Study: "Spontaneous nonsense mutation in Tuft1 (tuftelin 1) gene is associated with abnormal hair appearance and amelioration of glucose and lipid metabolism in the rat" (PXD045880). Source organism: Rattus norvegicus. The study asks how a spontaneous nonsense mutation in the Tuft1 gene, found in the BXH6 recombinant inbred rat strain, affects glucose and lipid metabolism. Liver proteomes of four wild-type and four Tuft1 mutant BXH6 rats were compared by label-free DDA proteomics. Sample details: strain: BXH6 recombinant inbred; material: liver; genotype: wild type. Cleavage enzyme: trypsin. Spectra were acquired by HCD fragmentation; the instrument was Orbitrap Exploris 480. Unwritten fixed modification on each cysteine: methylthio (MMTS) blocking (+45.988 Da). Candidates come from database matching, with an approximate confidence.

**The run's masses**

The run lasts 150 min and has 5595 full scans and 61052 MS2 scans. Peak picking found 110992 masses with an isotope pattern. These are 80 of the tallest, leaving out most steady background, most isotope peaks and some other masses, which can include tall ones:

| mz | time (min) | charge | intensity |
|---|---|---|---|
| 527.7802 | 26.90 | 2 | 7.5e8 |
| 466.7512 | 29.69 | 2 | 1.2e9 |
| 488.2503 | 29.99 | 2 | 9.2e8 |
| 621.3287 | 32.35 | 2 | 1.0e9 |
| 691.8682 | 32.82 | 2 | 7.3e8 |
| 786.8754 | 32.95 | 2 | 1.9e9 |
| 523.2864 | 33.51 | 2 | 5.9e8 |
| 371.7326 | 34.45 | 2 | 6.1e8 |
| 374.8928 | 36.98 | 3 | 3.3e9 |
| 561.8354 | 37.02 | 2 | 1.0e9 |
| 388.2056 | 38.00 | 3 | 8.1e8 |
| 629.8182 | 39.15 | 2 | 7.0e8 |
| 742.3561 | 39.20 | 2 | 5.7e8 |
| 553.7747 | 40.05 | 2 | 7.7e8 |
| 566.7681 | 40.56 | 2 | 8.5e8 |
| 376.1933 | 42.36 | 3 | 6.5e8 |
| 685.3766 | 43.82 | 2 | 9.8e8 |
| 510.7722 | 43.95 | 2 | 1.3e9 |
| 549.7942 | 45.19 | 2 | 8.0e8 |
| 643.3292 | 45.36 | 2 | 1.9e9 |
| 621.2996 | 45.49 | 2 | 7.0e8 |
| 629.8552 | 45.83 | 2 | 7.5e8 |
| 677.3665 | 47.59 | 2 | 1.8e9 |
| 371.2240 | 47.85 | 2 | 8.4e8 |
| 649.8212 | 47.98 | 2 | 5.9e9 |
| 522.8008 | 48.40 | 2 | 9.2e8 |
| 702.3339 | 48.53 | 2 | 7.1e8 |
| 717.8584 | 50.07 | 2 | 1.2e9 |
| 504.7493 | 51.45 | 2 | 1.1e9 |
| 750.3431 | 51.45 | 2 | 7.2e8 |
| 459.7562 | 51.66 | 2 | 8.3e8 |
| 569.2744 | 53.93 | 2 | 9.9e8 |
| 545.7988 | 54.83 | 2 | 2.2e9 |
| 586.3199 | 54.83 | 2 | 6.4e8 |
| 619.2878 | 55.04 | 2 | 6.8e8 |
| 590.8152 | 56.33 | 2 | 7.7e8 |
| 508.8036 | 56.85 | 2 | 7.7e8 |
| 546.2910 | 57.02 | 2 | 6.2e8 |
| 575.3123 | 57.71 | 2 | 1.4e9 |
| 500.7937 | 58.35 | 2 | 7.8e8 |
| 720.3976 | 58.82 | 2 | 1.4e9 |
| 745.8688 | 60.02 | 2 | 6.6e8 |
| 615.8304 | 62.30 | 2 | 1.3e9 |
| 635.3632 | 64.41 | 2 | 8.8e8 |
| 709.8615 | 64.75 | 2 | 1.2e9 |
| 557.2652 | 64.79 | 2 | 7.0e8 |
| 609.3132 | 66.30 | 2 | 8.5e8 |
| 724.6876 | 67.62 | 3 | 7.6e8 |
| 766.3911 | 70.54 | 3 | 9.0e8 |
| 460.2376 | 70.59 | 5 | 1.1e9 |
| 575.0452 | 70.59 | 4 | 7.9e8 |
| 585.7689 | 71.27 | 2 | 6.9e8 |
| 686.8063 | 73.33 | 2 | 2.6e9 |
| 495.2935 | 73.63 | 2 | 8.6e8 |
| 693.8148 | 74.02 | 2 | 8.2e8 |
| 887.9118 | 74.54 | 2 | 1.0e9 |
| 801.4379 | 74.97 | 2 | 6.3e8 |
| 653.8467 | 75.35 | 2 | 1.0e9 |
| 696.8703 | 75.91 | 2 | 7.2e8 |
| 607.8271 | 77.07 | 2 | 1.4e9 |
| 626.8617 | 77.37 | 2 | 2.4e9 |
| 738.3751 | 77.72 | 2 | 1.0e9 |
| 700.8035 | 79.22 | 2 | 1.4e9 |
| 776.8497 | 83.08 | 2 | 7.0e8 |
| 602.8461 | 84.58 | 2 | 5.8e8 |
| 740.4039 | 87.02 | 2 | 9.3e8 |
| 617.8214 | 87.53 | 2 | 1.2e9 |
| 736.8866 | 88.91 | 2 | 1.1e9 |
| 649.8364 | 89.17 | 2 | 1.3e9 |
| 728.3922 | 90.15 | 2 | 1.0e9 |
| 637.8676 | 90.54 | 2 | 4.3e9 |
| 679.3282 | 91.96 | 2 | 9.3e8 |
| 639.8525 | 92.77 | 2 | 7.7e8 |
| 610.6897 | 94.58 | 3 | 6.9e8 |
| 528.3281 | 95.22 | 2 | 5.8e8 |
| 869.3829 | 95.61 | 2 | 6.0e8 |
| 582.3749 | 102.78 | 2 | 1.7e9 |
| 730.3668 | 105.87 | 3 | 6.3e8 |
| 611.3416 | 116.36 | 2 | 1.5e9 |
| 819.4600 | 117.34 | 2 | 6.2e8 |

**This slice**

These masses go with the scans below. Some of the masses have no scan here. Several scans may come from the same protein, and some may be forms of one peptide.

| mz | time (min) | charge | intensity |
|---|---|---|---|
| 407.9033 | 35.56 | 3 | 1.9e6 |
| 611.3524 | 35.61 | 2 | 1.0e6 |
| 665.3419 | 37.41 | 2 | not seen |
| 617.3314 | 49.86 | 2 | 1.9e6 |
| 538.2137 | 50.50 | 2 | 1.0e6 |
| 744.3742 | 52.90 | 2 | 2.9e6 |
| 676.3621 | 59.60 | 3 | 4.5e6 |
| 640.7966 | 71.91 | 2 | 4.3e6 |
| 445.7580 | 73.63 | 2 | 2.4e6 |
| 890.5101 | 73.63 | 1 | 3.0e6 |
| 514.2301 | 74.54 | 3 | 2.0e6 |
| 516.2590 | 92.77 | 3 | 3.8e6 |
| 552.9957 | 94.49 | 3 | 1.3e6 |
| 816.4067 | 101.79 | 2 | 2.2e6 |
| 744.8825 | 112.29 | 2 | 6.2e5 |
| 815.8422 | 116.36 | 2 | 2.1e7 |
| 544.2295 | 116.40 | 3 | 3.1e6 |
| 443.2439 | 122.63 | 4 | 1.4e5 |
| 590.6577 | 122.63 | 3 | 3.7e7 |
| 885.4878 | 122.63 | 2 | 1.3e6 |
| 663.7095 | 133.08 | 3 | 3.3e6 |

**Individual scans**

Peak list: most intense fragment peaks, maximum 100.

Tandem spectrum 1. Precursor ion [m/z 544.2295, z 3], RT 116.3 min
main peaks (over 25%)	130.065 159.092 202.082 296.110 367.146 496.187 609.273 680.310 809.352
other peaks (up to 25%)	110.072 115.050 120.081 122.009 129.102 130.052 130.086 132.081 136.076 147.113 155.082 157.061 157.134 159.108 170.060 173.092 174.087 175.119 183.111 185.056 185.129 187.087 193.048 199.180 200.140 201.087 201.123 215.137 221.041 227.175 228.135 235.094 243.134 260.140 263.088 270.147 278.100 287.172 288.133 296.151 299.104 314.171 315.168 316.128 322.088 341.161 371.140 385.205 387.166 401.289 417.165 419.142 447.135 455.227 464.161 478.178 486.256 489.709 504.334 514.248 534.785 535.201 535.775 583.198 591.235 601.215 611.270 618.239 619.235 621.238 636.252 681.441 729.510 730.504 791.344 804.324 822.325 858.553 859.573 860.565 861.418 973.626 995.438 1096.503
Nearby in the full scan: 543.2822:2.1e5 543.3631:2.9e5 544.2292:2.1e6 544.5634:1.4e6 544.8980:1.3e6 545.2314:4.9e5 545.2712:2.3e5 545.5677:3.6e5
Annotated peaks:
129.102  y1-H2O+
130.086  y1-NH3+
147.113  y1+
155.082  int(AT-H2O)
157.134  int(AL-CO)
159.092  Imm-W
173.092  int(AT)
174.087  a2+
185.056  b2-NH3+
185.129  int(AL)
193.048  int(CA-CO)
200.140  int(NL-CO)
201.087  int(EA)
202.082  b2+
221.041  int(CA)
228.135  int(NL)
235.094  int(LC-CO)
243.134  int(LE)
260.140  int(TW-CO)
263.088  int(LC)
278.100  y2-H2O+
287.172  a3+
288.133  int(TW)
296.110  y2+
314.171  int(EAL)
315.168  b3+
316.128  int(WE)
322.088  int(CAT)
367.146  y3+
385.205  int(ALEA)
387.166  int(WEA)
447.135  b4-NH3+
464.161  b4+
478.178  y4-H2O+
489.709  y8-NH3++
496.187  y4+
535.201  b5+
609.273  y5+
618.239  b6-H2O+
636.252  b6+
680.310  y6+
791.344  y7-H2O+
804.324  b7-H2O+
809.352  y7+
822.325  b7+
995.438  y8+
Proposed sequence: SNLCATWEALEACK (confidence 0.99)
From: Aldo-keto reductase family 1 member D1 (Akr1d1, P31210)

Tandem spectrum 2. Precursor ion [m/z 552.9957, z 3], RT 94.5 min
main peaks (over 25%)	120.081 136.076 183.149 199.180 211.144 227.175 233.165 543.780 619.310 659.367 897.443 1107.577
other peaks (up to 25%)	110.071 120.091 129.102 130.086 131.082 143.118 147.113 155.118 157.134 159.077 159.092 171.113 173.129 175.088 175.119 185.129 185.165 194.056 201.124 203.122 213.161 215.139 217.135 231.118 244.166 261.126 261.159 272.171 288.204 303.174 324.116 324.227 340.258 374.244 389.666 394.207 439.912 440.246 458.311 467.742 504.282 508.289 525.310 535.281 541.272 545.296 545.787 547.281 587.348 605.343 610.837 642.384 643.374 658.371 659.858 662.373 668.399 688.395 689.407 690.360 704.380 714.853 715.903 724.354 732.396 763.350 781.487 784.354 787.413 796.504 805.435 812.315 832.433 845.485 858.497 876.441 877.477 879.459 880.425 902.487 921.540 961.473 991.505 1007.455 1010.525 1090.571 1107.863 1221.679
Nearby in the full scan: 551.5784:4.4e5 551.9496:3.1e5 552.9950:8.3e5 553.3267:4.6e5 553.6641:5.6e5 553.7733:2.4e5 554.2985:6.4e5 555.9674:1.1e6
Annotated peaks:
110.071  Imm-H
129.102  y1-H2O+
130.086  y1-NH3+
147.113  y1+
199.180  a2+
227.175  b2+
324.227  int(LLP)
340.258  b3+
439.912  y11+++
440.246  y11+++ isotope
541.272  y4+
610.837  y10++
659.367  y11++
715.903  y12++
784.354  y6+
880.425  y7-NH3+
897.443  y7+
1010.525  y8+
1107.577  y9+
Proposed sequence: ILLPLPILNEHQEK (confidence 0.99)
From: XIAP associated factor 1 (Xaf1, A0ABK0M5E1)

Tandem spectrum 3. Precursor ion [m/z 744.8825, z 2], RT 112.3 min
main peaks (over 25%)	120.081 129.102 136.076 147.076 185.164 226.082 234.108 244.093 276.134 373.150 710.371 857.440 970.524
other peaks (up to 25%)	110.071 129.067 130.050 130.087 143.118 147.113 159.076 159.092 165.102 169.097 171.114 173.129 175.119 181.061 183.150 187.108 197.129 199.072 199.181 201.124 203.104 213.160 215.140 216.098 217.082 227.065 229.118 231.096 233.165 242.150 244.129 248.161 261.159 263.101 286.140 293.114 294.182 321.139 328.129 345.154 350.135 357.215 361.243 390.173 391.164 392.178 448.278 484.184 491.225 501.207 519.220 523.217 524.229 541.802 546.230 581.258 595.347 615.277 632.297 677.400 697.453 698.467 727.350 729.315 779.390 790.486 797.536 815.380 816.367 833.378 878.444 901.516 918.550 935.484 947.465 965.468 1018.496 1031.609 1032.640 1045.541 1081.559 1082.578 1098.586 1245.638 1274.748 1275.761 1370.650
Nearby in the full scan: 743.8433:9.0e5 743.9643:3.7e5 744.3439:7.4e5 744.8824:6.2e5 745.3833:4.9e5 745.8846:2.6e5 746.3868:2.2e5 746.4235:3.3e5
Annotated peaks:
120.081  Imm-F
129.102  y1-H2O+
130.087  y1-NH3+
147.113  y1+
173.129  int(SL-CO)
197.129  int(LT-H2O)
201.124  int(SL)
215.140  int(LT)
216.098  a2+
226.082  b2-H2O+
227.065  b2-NH3+
233.165  int(IF-CO)
242.150  int(QI)
244.093  b2+
248.161  y2+
261.159  int(IF)
263.101  int(FD)
276.134  int(FQ)
350.135  int(DFS)
361.243  y3+
373.150  b3-H2O+
391.164  b3+
448.278  y4+
491.225  a4+
501.207  b4-H2O+
519.220  b4+
595.347  y5+
615.277  b5-NH3+
632.297  b5+
710.371  y6+
857.440  y7+
970.524  y8+
1081.559  y9-NH3+
1098.586  y9+
1245.638  y10+
Proposed sequence: ENFQIFDFSLTK (confidence 0.90)
From: Aldo-keto reductase family 1 member D1 (Akr1d1, P31210)

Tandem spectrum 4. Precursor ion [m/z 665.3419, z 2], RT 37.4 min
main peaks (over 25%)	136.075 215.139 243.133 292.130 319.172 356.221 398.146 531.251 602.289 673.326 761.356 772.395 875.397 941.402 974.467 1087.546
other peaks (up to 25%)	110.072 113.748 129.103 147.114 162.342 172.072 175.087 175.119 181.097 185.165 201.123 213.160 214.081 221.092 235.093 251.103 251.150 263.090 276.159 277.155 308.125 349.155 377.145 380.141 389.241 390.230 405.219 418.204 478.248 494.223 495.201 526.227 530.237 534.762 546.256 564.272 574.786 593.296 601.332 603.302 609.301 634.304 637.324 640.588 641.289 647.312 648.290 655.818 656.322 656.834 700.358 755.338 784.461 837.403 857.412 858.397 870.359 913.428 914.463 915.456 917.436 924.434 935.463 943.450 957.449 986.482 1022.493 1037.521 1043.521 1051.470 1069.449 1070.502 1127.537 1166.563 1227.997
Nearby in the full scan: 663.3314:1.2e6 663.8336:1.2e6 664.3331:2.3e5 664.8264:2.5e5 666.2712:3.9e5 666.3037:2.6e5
Annotated peaks:
175.119  y1+
215.139  a2+
243.133  b2+
356.221  b3+
418.204  y3+
546.256  y4+
656.322  y5-H2O+
656.834  precursor-NH3++
761.356  y6+
875.397  y7+
957.449  y8-NH3+
974.467  y8+
1087.546  y9+
Proposed sequence: LELVNSQQNER (confidence 0.99)
From: A-kinase anchoring protein 9 (Akap9, A0A0G2K548)

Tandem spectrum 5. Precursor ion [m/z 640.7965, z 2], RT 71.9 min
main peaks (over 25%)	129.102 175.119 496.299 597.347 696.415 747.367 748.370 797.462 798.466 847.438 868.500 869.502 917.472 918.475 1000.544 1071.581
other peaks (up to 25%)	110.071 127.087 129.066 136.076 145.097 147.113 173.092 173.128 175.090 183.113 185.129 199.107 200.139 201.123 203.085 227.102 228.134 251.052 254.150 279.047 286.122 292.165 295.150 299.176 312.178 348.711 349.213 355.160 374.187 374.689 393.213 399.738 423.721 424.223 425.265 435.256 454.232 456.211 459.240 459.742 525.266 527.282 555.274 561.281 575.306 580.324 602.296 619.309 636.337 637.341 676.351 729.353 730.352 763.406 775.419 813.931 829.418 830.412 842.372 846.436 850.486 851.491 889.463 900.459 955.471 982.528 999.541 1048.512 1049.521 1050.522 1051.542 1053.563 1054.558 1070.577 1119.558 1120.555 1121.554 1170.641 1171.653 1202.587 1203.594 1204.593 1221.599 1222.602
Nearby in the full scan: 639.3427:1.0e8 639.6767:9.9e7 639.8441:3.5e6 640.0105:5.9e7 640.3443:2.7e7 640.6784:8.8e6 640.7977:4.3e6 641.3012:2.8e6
Annotated peaks:
129.102  y1-H2O+
147.113  y1+
251.052  a2+
279.047  b2+
575.306  y5+
676.351  y6+
775.419  y7+
889.463  y8+
Proposed sequence: CELNVTEDALK (confidence 0.90)
From: ATP-dependent clpX-like chaperone, mitochondrial (Clpx, Q5U2U0)

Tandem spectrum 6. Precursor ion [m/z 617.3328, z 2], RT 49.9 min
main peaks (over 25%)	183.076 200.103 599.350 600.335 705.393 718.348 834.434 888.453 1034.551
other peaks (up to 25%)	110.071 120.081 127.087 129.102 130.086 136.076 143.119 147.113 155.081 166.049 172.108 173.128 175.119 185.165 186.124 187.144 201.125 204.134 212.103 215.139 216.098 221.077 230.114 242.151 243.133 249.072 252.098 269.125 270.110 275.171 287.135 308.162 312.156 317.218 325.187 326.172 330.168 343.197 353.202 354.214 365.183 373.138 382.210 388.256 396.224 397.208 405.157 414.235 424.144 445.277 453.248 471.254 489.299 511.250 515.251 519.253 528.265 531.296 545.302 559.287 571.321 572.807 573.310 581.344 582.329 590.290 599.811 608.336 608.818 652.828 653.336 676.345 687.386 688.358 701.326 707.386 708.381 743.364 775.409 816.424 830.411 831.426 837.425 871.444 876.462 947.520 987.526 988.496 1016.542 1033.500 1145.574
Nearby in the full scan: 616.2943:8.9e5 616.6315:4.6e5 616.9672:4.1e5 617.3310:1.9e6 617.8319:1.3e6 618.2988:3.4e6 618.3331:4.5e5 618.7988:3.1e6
Annotated peaks:
129.102  y1-H2O+
130.086  y1-NH3+
136.076  Imm-Y
147.113  y1+
172.108  a2+
173.128  int(SL-CO)
183.076  b2-NH3+
200.103  b2+
201.125  int(SL)
215.139  int(LE-CO)
216.098  int(QS)
242.151  int(AGL)
243.133  int(LE)
269.125  b3-H2O+
270.110  b3-NH3+
287.135  b3+
312.156  int(SLE-H2O)
317.218  y3+
330.168  int(SLE)
353.202  y7++
382.210  b4-H2O+
388.256  y4+
445.277  y5+
511.250  b5-H2O+
559.287  int(PYGAGL)
572.807  y11-H2O++
608.336  y6+
608.818  precursor-NH3++
705.393  y7+
816.424  y8-H2O+
834.434  y8+
947.520  y9+
1016.542  y10-H2O+
1034.551  y10+
1145.574  y11-NH3+
Proposed sequence: AQSLEPYGAGLK (confidence 0.98)
From: KN motif and ankyrin repeat domain-containing protein 2 (Kank2, D3ZD05)

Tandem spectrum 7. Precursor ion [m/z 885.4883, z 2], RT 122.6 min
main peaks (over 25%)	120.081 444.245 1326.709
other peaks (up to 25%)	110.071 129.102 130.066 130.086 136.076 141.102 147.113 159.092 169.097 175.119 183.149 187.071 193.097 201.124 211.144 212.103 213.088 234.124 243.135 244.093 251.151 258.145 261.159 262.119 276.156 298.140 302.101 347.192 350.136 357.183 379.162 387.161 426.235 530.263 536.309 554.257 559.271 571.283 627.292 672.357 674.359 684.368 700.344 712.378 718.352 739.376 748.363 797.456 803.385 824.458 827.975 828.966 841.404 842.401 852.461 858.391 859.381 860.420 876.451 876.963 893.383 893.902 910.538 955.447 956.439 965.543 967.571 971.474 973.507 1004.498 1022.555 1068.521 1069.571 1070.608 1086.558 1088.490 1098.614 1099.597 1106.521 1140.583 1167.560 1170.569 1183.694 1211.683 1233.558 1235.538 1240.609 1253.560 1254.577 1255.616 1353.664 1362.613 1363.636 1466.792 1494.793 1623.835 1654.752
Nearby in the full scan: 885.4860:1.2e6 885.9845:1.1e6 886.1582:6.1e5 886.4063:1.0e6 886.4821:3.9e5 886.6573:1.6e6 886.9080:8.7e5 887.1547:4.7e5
Annotated peaks:
129.102  y1-H2O+
130.086  y1-NH3+
141.102  int(PA-CO)
147.113  y1+
169.097  int(PA)
213.088  int(DP)
258.145  y2-H2O+
276.156  y2+
298.140  int(PAE)
347.192  y3+
387.161  b3+
426.235  y4-H2O+
444.245  y4+
554.257  b5-NH3+
559.271  y5+
571.283  b5+
672.357  y6+
684.368  b6+
712.378  b13++
739.376  b14-NH3++
797.456  b7+
803.385  y7+
827.975  y15++
842.401  y8-H2O+
860.420  y8+
876.963  precursor-NH3++
910.538  b8+
967.571  b9+
973.507  y9+
1069.571  y10-NH3+
1070.608  a10+
1098.614  b10+
1183.694  a11+
1211.683  b11+
1326.709  b12+
1494.793  b14+
1623.835  b15+
Proposed sequence: DRDLAILLGMLDPAEK (confidence 0.90)
From: Peroxiredoxin-6 (Prdx6, O35244)

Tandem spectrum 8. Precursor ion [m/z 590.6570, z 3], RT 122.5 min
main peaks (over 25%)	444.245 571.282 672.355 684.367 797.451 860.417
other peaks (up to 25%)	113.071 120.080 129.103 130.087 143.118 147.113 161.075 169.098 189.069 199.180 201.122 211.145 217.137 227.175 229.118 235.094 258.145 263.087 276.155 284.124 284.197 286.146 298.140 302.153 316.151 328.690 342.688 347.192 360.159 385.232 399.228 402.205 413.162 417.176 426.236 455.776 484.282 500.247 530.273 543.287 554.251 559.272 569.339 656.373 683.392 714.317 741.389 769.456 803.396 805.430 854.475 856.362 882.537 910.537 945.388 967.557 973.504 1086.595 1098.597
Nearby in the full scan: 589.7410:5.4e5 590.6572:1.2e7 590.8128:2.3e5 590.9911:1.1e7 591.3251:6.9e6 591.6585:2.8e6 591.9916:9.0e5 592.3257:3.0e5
The same neutral mass as scan 7, at another charge and at about the same time. Recurring here: scan 7's y2+, y3+, y4+, y5+, y6+, y7+, y8+ and y9+.
Annotated peaks:
129.103  y1-H2O+
130.087  y1-NH3+
147.113  y1+
161.075  int(GM-CO)
169.098  int(PA)
189.069  int(GM)
199.180  int(IL-CO)
201.122  int(DL-CO)
227.175  int(IL)
229.118  int(DL)
258.145  y2-H2O+
276.155  y2+
284.124  int(DPA)
284.197  int(LLG)
286.146  b5++
298.140  int(PAE)
302.153  int(LGM)
342.688  b6++
347.192  y3+
360.159  int(MLD)
399.228  b7++
402.205  y7++
426.236  y4-H2O+
444.245  y4+
455.776  b8++
484.282  b9++
500.247  b4+
543.287  a5+
554.251  b5-NH3+
559.272  y5+
571.282  b5+
656.373  a6+
672.355  y6+
683.392  y13-H2O++
684.367  b6+
769.456  a7+
797.451  b7+
803.396  y7+
860.417  y8+
882.537  a8+
910.537  b8+
967.557  b9+
973.504  y9+
1086.595  y10+
1098.597  b10+
Proposed sequence: DRDLAILLGMLDPAEK (confidence 0.99)
From: Peroxiredoxin-6 (Prdx6, O35244)

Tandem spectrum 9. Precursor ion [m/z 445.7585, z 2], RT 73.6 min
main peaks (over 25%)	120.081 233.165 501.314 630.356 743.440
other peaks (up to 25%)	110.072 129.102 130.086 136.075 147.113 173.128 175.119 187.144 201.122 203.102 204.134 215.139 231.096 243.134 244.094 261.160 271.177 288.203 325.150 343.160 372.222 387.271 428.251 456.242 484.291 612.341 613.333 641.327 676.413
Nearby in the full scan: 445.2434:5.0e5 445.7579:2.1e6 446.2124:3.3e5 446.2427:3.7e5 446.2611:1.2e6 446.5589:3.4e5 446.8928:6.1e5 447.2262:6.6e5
Annotated peaks:
120.081  Imm-F
175.119  y1+
233.165  a2+
244.094  int(QD)
261.160  b2+
271.177  y2-NH3+
288.203  y2+
343.160  int(QDV)
372.222  y6++
387.271  y3+
456.242  int(LQDV)
484.291  y4-H2O+
612.341  y5-H2O+
613.333  y5-NH3+
630.356  y5+
743.440  y6+
Proposed sequence: FLQDVIR (confidence 0.95)
From: Zinc finger, DBF-type containing 2 (Zdbf2, D4A582)

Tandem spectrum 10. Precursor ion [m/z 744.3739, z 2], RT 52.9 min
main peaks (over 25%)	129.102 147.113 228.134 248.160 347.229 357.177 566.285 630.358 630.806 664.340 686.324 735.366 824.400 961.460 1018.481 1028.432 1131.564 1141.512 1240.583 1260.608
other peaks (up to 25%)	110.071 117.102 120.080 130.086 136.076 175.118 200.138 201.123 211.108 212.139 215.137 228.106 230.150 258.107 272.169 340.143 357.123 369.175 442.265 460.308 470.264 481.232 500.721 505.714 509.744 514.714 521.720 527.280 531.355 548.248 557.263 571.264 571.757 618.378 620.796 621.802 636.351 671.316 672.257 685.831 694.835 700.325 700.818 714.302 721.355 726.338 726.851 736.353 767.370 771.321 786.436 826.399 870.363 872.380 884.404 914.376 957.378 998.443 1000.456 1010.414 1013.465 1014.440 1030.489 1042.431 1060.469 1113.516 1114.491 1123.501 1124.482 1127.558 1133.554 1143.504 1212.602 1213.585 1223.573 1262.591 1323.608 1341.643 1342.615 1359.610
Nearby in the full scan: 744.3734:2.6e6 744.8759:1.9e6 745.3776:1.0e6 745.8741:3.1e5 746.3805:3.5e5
Annotated peaks:
110.071  Imm-H
129.102  y1-H2O+
130.086  y1-NH3+
147.113  y1+
200.138  a2+
201.123  int(VT)
211.108  b2-NH3+
228.134  b2+
230.150  y2-H2O+
248.160  y2+
258.107  int(QE)
347.229  y3+
357.177  b3+
442.265  a4+
460.308  y4+
470.264  b4+
481.232  y9++
505.714  b10-H2O++
509.744  y10++
514.714  b10++
527.280  b5+
531.355  y5+
566.285  y11++
571.264  b11++
618.378  y6+
620.796  b12++
621.802  y12-H2O++
630.806  y12++
636.351  a6+
664.340  b6+
671.316  b13++
685.831  y13-H2O++
686.324  y13-NH3++
694.835  y13++
721.355  b7+
735.366  precursor-H2O++
767.370  y7+
824.400  y8+
870.363  b8+
961.460  y9+
1010.414  b10-H2O+
1018.481  y10+
1028.432  b10+
1113.516  a11+
1123.501  b11-H2O+
1124.482  b11-NH3+
1131.564  y11+
1141.512  b11+
1240.583  b12+
1260.608  y12+
1323.608  b13-H2O+
1341.643  b13+
Proposed sequence: VQELGHGCSALVTK (confidence 0.99)
From: Talin 1 (Tln1, G3V852)

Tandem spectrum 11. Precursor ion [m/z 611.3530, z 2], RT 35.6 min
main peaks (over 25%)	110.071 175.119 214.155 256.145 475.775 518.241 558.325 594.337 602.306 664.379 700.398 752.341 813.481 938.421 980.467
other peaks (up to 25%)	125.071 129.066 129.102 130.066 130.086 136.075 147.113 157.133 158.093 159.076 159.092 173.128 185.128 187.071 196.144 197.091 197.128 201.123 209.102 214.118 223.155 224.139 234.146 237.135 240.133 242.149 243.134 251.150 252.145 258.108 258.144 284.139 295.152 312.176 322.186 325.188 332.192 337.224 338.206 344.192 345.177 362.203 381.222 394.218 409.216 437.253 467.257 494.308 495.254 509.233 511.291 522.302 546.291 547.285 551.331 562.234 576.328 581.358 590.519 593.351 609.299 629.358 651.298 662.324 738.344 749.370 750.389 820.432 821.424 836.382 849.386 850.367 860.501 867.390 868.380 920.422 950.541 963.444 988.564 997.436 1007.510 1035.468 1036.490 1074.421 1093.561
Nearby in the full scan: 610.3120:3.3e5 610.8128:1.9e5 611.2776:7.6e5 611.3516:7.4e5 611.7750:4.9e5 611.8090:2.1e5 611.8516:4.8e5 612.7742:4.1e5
Annotated peaks:
110.071  Imm-H
129.102  y1-H2O+
130.086  y1-NH3+
147.113  y1+
173.128  a2+
201.123  b2+
234.146  y2+
240.133  int(AAP)
322.186  int(LAH)
325.188  int(PVQ)
344.192  y3-H2O+
345.177  y3-NH3+
362.203  y3+
381.222  b8++
409.216  b4+
467.257  y9-NH3++
475.775  y9++
494.308  a5+
511.291  y10++
522.302  b5+
558.325  y5+
629.358  y6+
664.379  b7+
700.398  y7+
813.481  y8+
860.501  b9+
950.541  y9+
988.564  b10+
Proposed sequence: SLAHLAAPVQSK (confidence 0.99)
From: Golgin subfamily A member 2 (Golga2, Q62839)
Looks chimeric with: QILEENYGQK (2+, m/z 611.31): b2+ 242.149, y3+ 332.192, y4+ 495.254, y5+ 609.299, y6+ 738.344, y7+ 867.390, y8+ 980.467

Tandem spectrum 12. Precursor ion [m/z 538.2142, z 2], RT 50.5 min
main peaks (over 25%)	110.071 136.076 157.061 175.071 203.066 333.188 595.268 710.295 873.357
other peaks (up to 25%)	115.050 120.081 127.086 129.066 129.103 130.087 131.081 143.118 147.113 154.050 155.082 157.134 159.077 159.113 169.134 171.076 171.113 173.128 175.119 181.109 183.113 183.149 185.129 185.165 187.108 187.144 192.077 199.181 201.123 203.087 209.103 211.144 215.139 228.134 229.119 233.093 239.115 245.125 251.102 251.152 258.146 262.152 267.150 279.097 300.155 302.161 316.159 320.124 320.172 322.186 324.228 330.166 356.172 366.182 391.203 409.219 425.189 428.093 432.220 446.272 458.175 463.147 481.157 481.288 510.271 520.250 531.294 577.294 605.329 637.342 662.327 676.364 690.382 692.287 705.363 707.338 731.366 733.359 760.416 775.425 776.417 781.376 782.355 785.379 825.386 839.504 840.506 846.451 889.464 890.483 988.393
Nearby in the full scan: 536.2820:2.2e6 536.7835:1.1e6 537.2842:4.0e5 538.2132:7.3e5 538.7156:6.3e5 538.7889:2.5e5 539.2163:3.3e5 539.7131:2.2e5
Annotated peaks:
131.081  int(AS-CO)
136.076  Imm-Y
157.134  int(IA-CO)
159.077  int(AS)
175.071  a2+
175.119  y1+
185.129  int(IA)
203.066  b2+
245.125  y2-NH3+
251.102  int(DY-CO)
262.152  y2+
279.097  int(DY)
316.159  y3-NH3+
333.188  y3+
428.093  int(YDC)
446.272  y4+
463.147  b4-H2O+
481.157  b4+
595.268  y5+
692.287  y6-H2O+
710.295  y6+
873.357  y7+
988.393  y8+
Proposed sequence: SDYDCIASR (confidence 0.99)
From: RNA helicase (Ddx3y, A0A0G2K9N3)

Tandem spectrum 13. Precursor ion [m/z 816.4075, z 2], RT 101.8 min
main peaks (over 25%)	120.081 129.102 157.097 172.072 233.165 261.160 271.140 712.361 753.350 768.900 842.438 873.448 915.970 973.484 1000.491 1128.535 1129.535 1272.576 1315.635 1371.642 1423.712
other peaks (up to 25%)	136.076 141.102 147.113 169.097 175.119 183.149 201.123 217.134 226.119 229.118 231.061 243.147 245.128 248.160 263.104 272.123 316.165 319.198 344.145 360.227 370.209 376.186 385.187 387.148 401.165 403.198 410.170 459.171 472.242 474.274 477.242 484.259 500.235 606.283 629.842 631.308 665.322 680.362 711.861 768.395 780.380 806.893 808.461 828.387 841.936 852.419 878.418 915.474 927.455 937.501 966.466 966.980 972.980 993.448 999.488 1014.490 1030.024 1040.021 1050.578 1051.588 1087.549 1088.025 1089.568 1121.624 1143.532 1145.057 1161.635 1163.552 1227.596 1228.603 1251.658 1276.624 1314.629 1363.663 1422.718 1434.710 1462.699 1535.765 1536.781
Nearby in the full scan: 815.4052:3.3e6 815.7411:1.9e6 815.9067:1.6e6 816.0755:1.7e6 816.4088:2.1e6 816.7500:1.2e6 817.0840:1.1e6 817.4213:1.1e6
Annotated peaks:
120.081  Imm-F
136.076  Imm-Y
175.119  y1+
233.165  a2+
243.147  b2-H2O+
261.160  b2+
360.227  b3+
665.322  y5+
828.387  y6+
927.455  y7+
1014.490  y8+
1143.532  y9+
1272.576  y10+
1371.642  y11+
Proposed sequence: IFVEESVYDEFVR (confidence 0.99)
From: Aldehyde dehydrogenase 1A1 (Aldh1a1, P51647)
Looks chimeric with: APFSVEFVFESGSAR (2+, m/z 815.40): b2+ 169.097, b3+ 316.165, b4+ 403.198, y5+ 477.242, y6+ 606.283, b6+ 631.308, y7+ 753.350, y8+ 852.419, y9+ 999.488, y10+ 1128.535, y11+ 1227.596, y12+ 1314.629

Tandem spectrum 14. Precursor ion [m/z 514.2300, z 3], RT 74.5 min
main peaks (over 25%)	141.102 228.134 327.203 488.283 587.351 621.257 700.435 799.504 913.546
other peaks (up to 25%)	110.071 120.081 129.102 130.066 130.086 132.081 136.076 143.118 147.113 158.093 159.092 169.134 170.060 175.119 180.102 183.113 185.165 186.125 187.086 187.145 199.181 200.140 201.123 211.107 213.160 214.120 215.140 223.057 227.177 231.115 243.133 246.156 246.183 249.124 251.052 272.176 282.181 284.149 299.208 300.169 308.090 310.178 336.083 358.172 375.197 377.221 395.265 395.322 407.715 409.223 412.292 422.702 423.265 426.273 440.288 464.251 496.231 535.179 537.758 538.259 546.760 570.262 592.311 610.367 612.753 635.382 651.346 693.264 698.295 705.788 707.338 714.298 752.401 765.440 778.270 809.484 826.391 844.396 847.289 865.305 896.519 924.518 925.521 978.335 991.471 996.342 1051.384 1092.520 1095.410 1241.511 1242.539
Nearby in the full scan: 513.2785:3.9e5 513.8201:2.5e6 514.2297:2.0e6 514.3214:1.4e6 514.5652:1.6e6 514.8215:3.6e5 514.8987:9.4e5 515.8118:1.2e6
Annotated peaks:
110.071  Imm-H
120.081  Imm-F
129.102  y1-H2O+
130.086  y1-NH3+
147.113  y1+
159.092  Imm-W
246.183  y2+
272.176  a2+
300.169  b2+
377.221  y3+
422.702  y7++
464.251  y4+
496.231  y8++
535.179  int(CTFH)
537.758  y9-H2O++
546.760  y9++
592.311  y5+
612.753  y10-NH3++
621.257  y10++
705.788  y11-NH3++
707.338  y6+
714.298  y11++
826.391  y7-H2O+
844.396  y7+
991.471  y8+
1092.520  y9+
1241.511  y10+
Proposed sequence: LWCTFHDQSMVK (confidence 0.99)
From: Aldo-keto reductase family 1 member B1 (Akr1b1, P07943)

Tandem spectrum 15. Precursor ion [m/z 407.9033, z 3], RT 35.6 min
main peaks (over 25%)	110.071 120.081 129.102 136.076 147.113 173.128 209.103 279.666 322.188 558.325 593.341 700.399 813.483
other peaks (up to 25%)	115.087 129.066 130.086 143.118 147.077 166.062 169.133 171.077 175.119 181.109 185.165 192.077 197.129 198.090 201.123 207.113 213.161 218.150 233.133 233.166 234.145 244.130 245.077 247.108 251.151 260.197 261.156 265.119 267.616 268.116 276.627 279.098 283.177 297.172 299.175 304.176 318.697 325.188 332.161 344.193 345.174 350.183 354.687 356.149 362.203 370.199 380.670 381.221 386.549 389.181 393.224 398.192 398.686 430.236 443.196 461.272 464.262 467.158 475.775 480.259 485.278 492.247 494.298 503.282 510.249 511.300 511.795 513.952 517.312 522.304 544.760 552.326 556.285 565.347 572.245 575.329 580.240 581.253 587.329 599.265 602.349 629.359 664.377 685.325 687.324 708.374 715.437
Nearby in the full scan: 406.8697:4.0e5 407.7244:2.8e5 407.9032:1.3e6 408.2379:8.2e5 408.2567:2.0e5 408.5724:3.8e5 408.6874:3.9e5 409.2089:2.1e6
Same neutral mass as scan 11, in a different charge state and at about the same time. The peaks in common include scan 11's y1+, y2+, y3+, y5+, y6+, y7+, y8+ and y9++.
Annotated peaks:
110.071  Imm-H
129.102  y1-H2O+
130.086  y1-NH3+
147.113  y1+
169.133  int(PV-CO)
173.128  a2+
181.109  int(AH-CO)
197.129  int(PV)
201.123  b2+
209.103  int(AH)
234.145  y2+
251.151  int(HL)
279.666  y5++
297.172  b6++
322.188  int(LAH)
325.188  int(PVQ)
344.193  y3-H2O+
345.174  y3-NH3+
362.203  y3+
381.221  b8++
393.224  int(AHLA)
461.272  y4+
475.775  y9++
522.304  b5+
558.325  y5+
565.347  a6+
575.329  b6-H2O+
593.341  b6+
629.359  y6+
664.377  b7+
700.399  y7+
813.483  y8+
Proposed sequence: SLAHLAAPVQSK (confidence 0.99)
From: Golgin subfamily A member 2 (Golga2, Q62839)

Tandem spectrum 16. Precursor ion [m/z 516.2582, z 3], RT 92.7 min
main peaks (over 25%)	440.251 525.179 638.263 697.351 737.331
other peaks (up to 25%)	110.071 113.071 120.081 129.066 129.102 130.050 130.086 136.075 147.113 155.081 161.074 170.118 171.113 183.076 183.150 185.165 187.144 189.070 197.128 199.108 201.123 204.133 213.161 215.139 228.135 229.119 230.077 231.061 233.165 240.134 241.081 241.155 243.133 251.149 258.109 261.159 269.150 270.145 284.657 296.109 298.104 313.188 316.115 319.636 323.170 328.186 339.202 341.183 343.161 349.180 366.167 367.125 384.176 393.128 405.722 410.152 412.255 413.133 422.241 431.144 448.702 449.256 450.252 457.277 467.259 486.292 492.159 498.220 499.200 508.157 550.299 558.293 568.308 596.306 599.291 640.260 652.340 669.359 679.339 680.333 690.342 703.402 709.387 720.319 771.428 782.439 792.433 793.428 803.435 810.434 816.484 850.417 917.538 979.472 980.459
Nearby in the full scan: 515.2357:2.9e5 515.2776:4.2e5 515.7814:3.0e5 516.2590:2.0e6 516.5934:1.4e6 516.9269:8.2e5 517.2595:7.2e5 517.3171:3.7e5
Annotated peaks:
129.102  y1-H2O+
130.086  y1-NH3+
147.113  y1+
171.113  a2+
185.165  int(LV-CO)
199.108  b2+
201.123  int(LD-CO)
213.161  int(LV)
215.139  int(EL-CO)
228.135  int(VQ)
229.119  int(LD)
230.077  int(DN)
240.134  int(PAA)
243.133  int(EL)
258.109  int(QE)
270.145  b3+
296.109  y2+
313.188  a4+
319.636  y5++
323.170  b4-H2O+
328.186  int(VLD)
339.202  int(PAAV)
341.183  b4+
343.161  int(LDN)
393.128  y3-NH3+
410.152  y3+
412.255  a5+
422.241  b5-H2O+
440.251  b5+
467.259  int(PAAVQ)
492.159  int(LDNC)
508.157  y4-NH3+
525.179  y4+
550.299  b6-H2O+
568.308  b6+
596.306  int(PAAVQE)
638.263  y5+
669.359  a7+
679.339  b7-H2O+
697.351  b7+
737.331  y6+
782.439  a8+
792.433  b8-H2O+
810.434  b8+
850.417  y7+
Proposed sequence: TPAAVQELVLDNCK (confidence 0.99)
From: Acidic leucine-rich nuclear phosphoprotein 32 family member B (Anp32b, Q9EST6)

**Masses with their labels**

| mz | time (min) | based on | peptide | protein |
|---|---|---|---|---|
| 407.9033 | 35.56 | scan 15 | SLAHLAAPVQSK | Golga2 |
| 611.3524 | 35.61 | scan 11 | SLAHLAAPVQSK | Golga2 |
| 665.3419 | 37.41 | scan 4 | LELVNSQQNER | Akap9 |
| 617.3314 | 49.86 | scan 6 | AQSLEPYGAGLK | Kank2 |
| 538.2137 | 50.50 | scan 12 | SDYDCIASR | Ddx3y |
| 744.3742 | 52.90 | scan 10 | VQELGHGCSALVTK | Tln1 |
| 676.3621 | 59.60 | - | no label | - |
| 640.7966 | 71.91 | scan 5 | CELNVTEDALK | Clpx |
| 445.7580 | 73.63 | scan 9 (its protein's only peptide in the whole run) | FLQDVIR | Zdbf2 (rests on one peptide) |
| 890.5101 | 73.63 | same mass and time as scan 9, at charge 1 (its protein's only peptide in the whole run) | FLQDVIR | Zdbf2 (rests on one peptide) |
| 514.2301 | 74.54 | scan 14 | LWCTFHDQSMVK | Akr1b1 |
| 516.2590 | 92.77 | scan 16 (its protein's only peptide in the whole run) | TPAAVQELVLDNCK | Anp32b (rests on one peptide) |
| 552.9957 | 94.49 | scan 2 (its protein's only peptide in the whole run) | ILLPLPILNEHQEK | Xaf1 (rests on one peptide) |
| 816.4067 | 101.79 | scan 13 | IFVEESVYDEFVR | Aldh1a1 |
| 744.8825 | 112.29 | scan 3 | ENFQIFDFSLTK | Akr1d1 |
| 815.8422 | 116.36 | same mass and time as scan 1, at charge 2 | SNLCATWEALEACK | Akr1d1 |
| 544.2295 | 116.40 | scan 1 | SNLCATWEALEACK | Akr1d1 |
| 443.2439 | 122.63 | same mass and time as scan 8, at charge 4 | DRDLAILLGMLDPAEK | Prdx6 |
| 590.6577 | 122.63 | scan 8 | DRDLAILLGMLDPAEK | Prdx6 |
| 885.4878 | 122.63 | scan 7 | DRDLAILLGMLDPAEK | Prdx6 |
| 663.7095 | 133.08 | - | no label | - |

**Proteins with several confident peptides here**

- Scans 1 and 3: 2 peptides of Aldo-keto reductase family 1 member D1 (Akr1d1, P31210). These scans cover residues 144-157 and 282-293 of its 326 residues.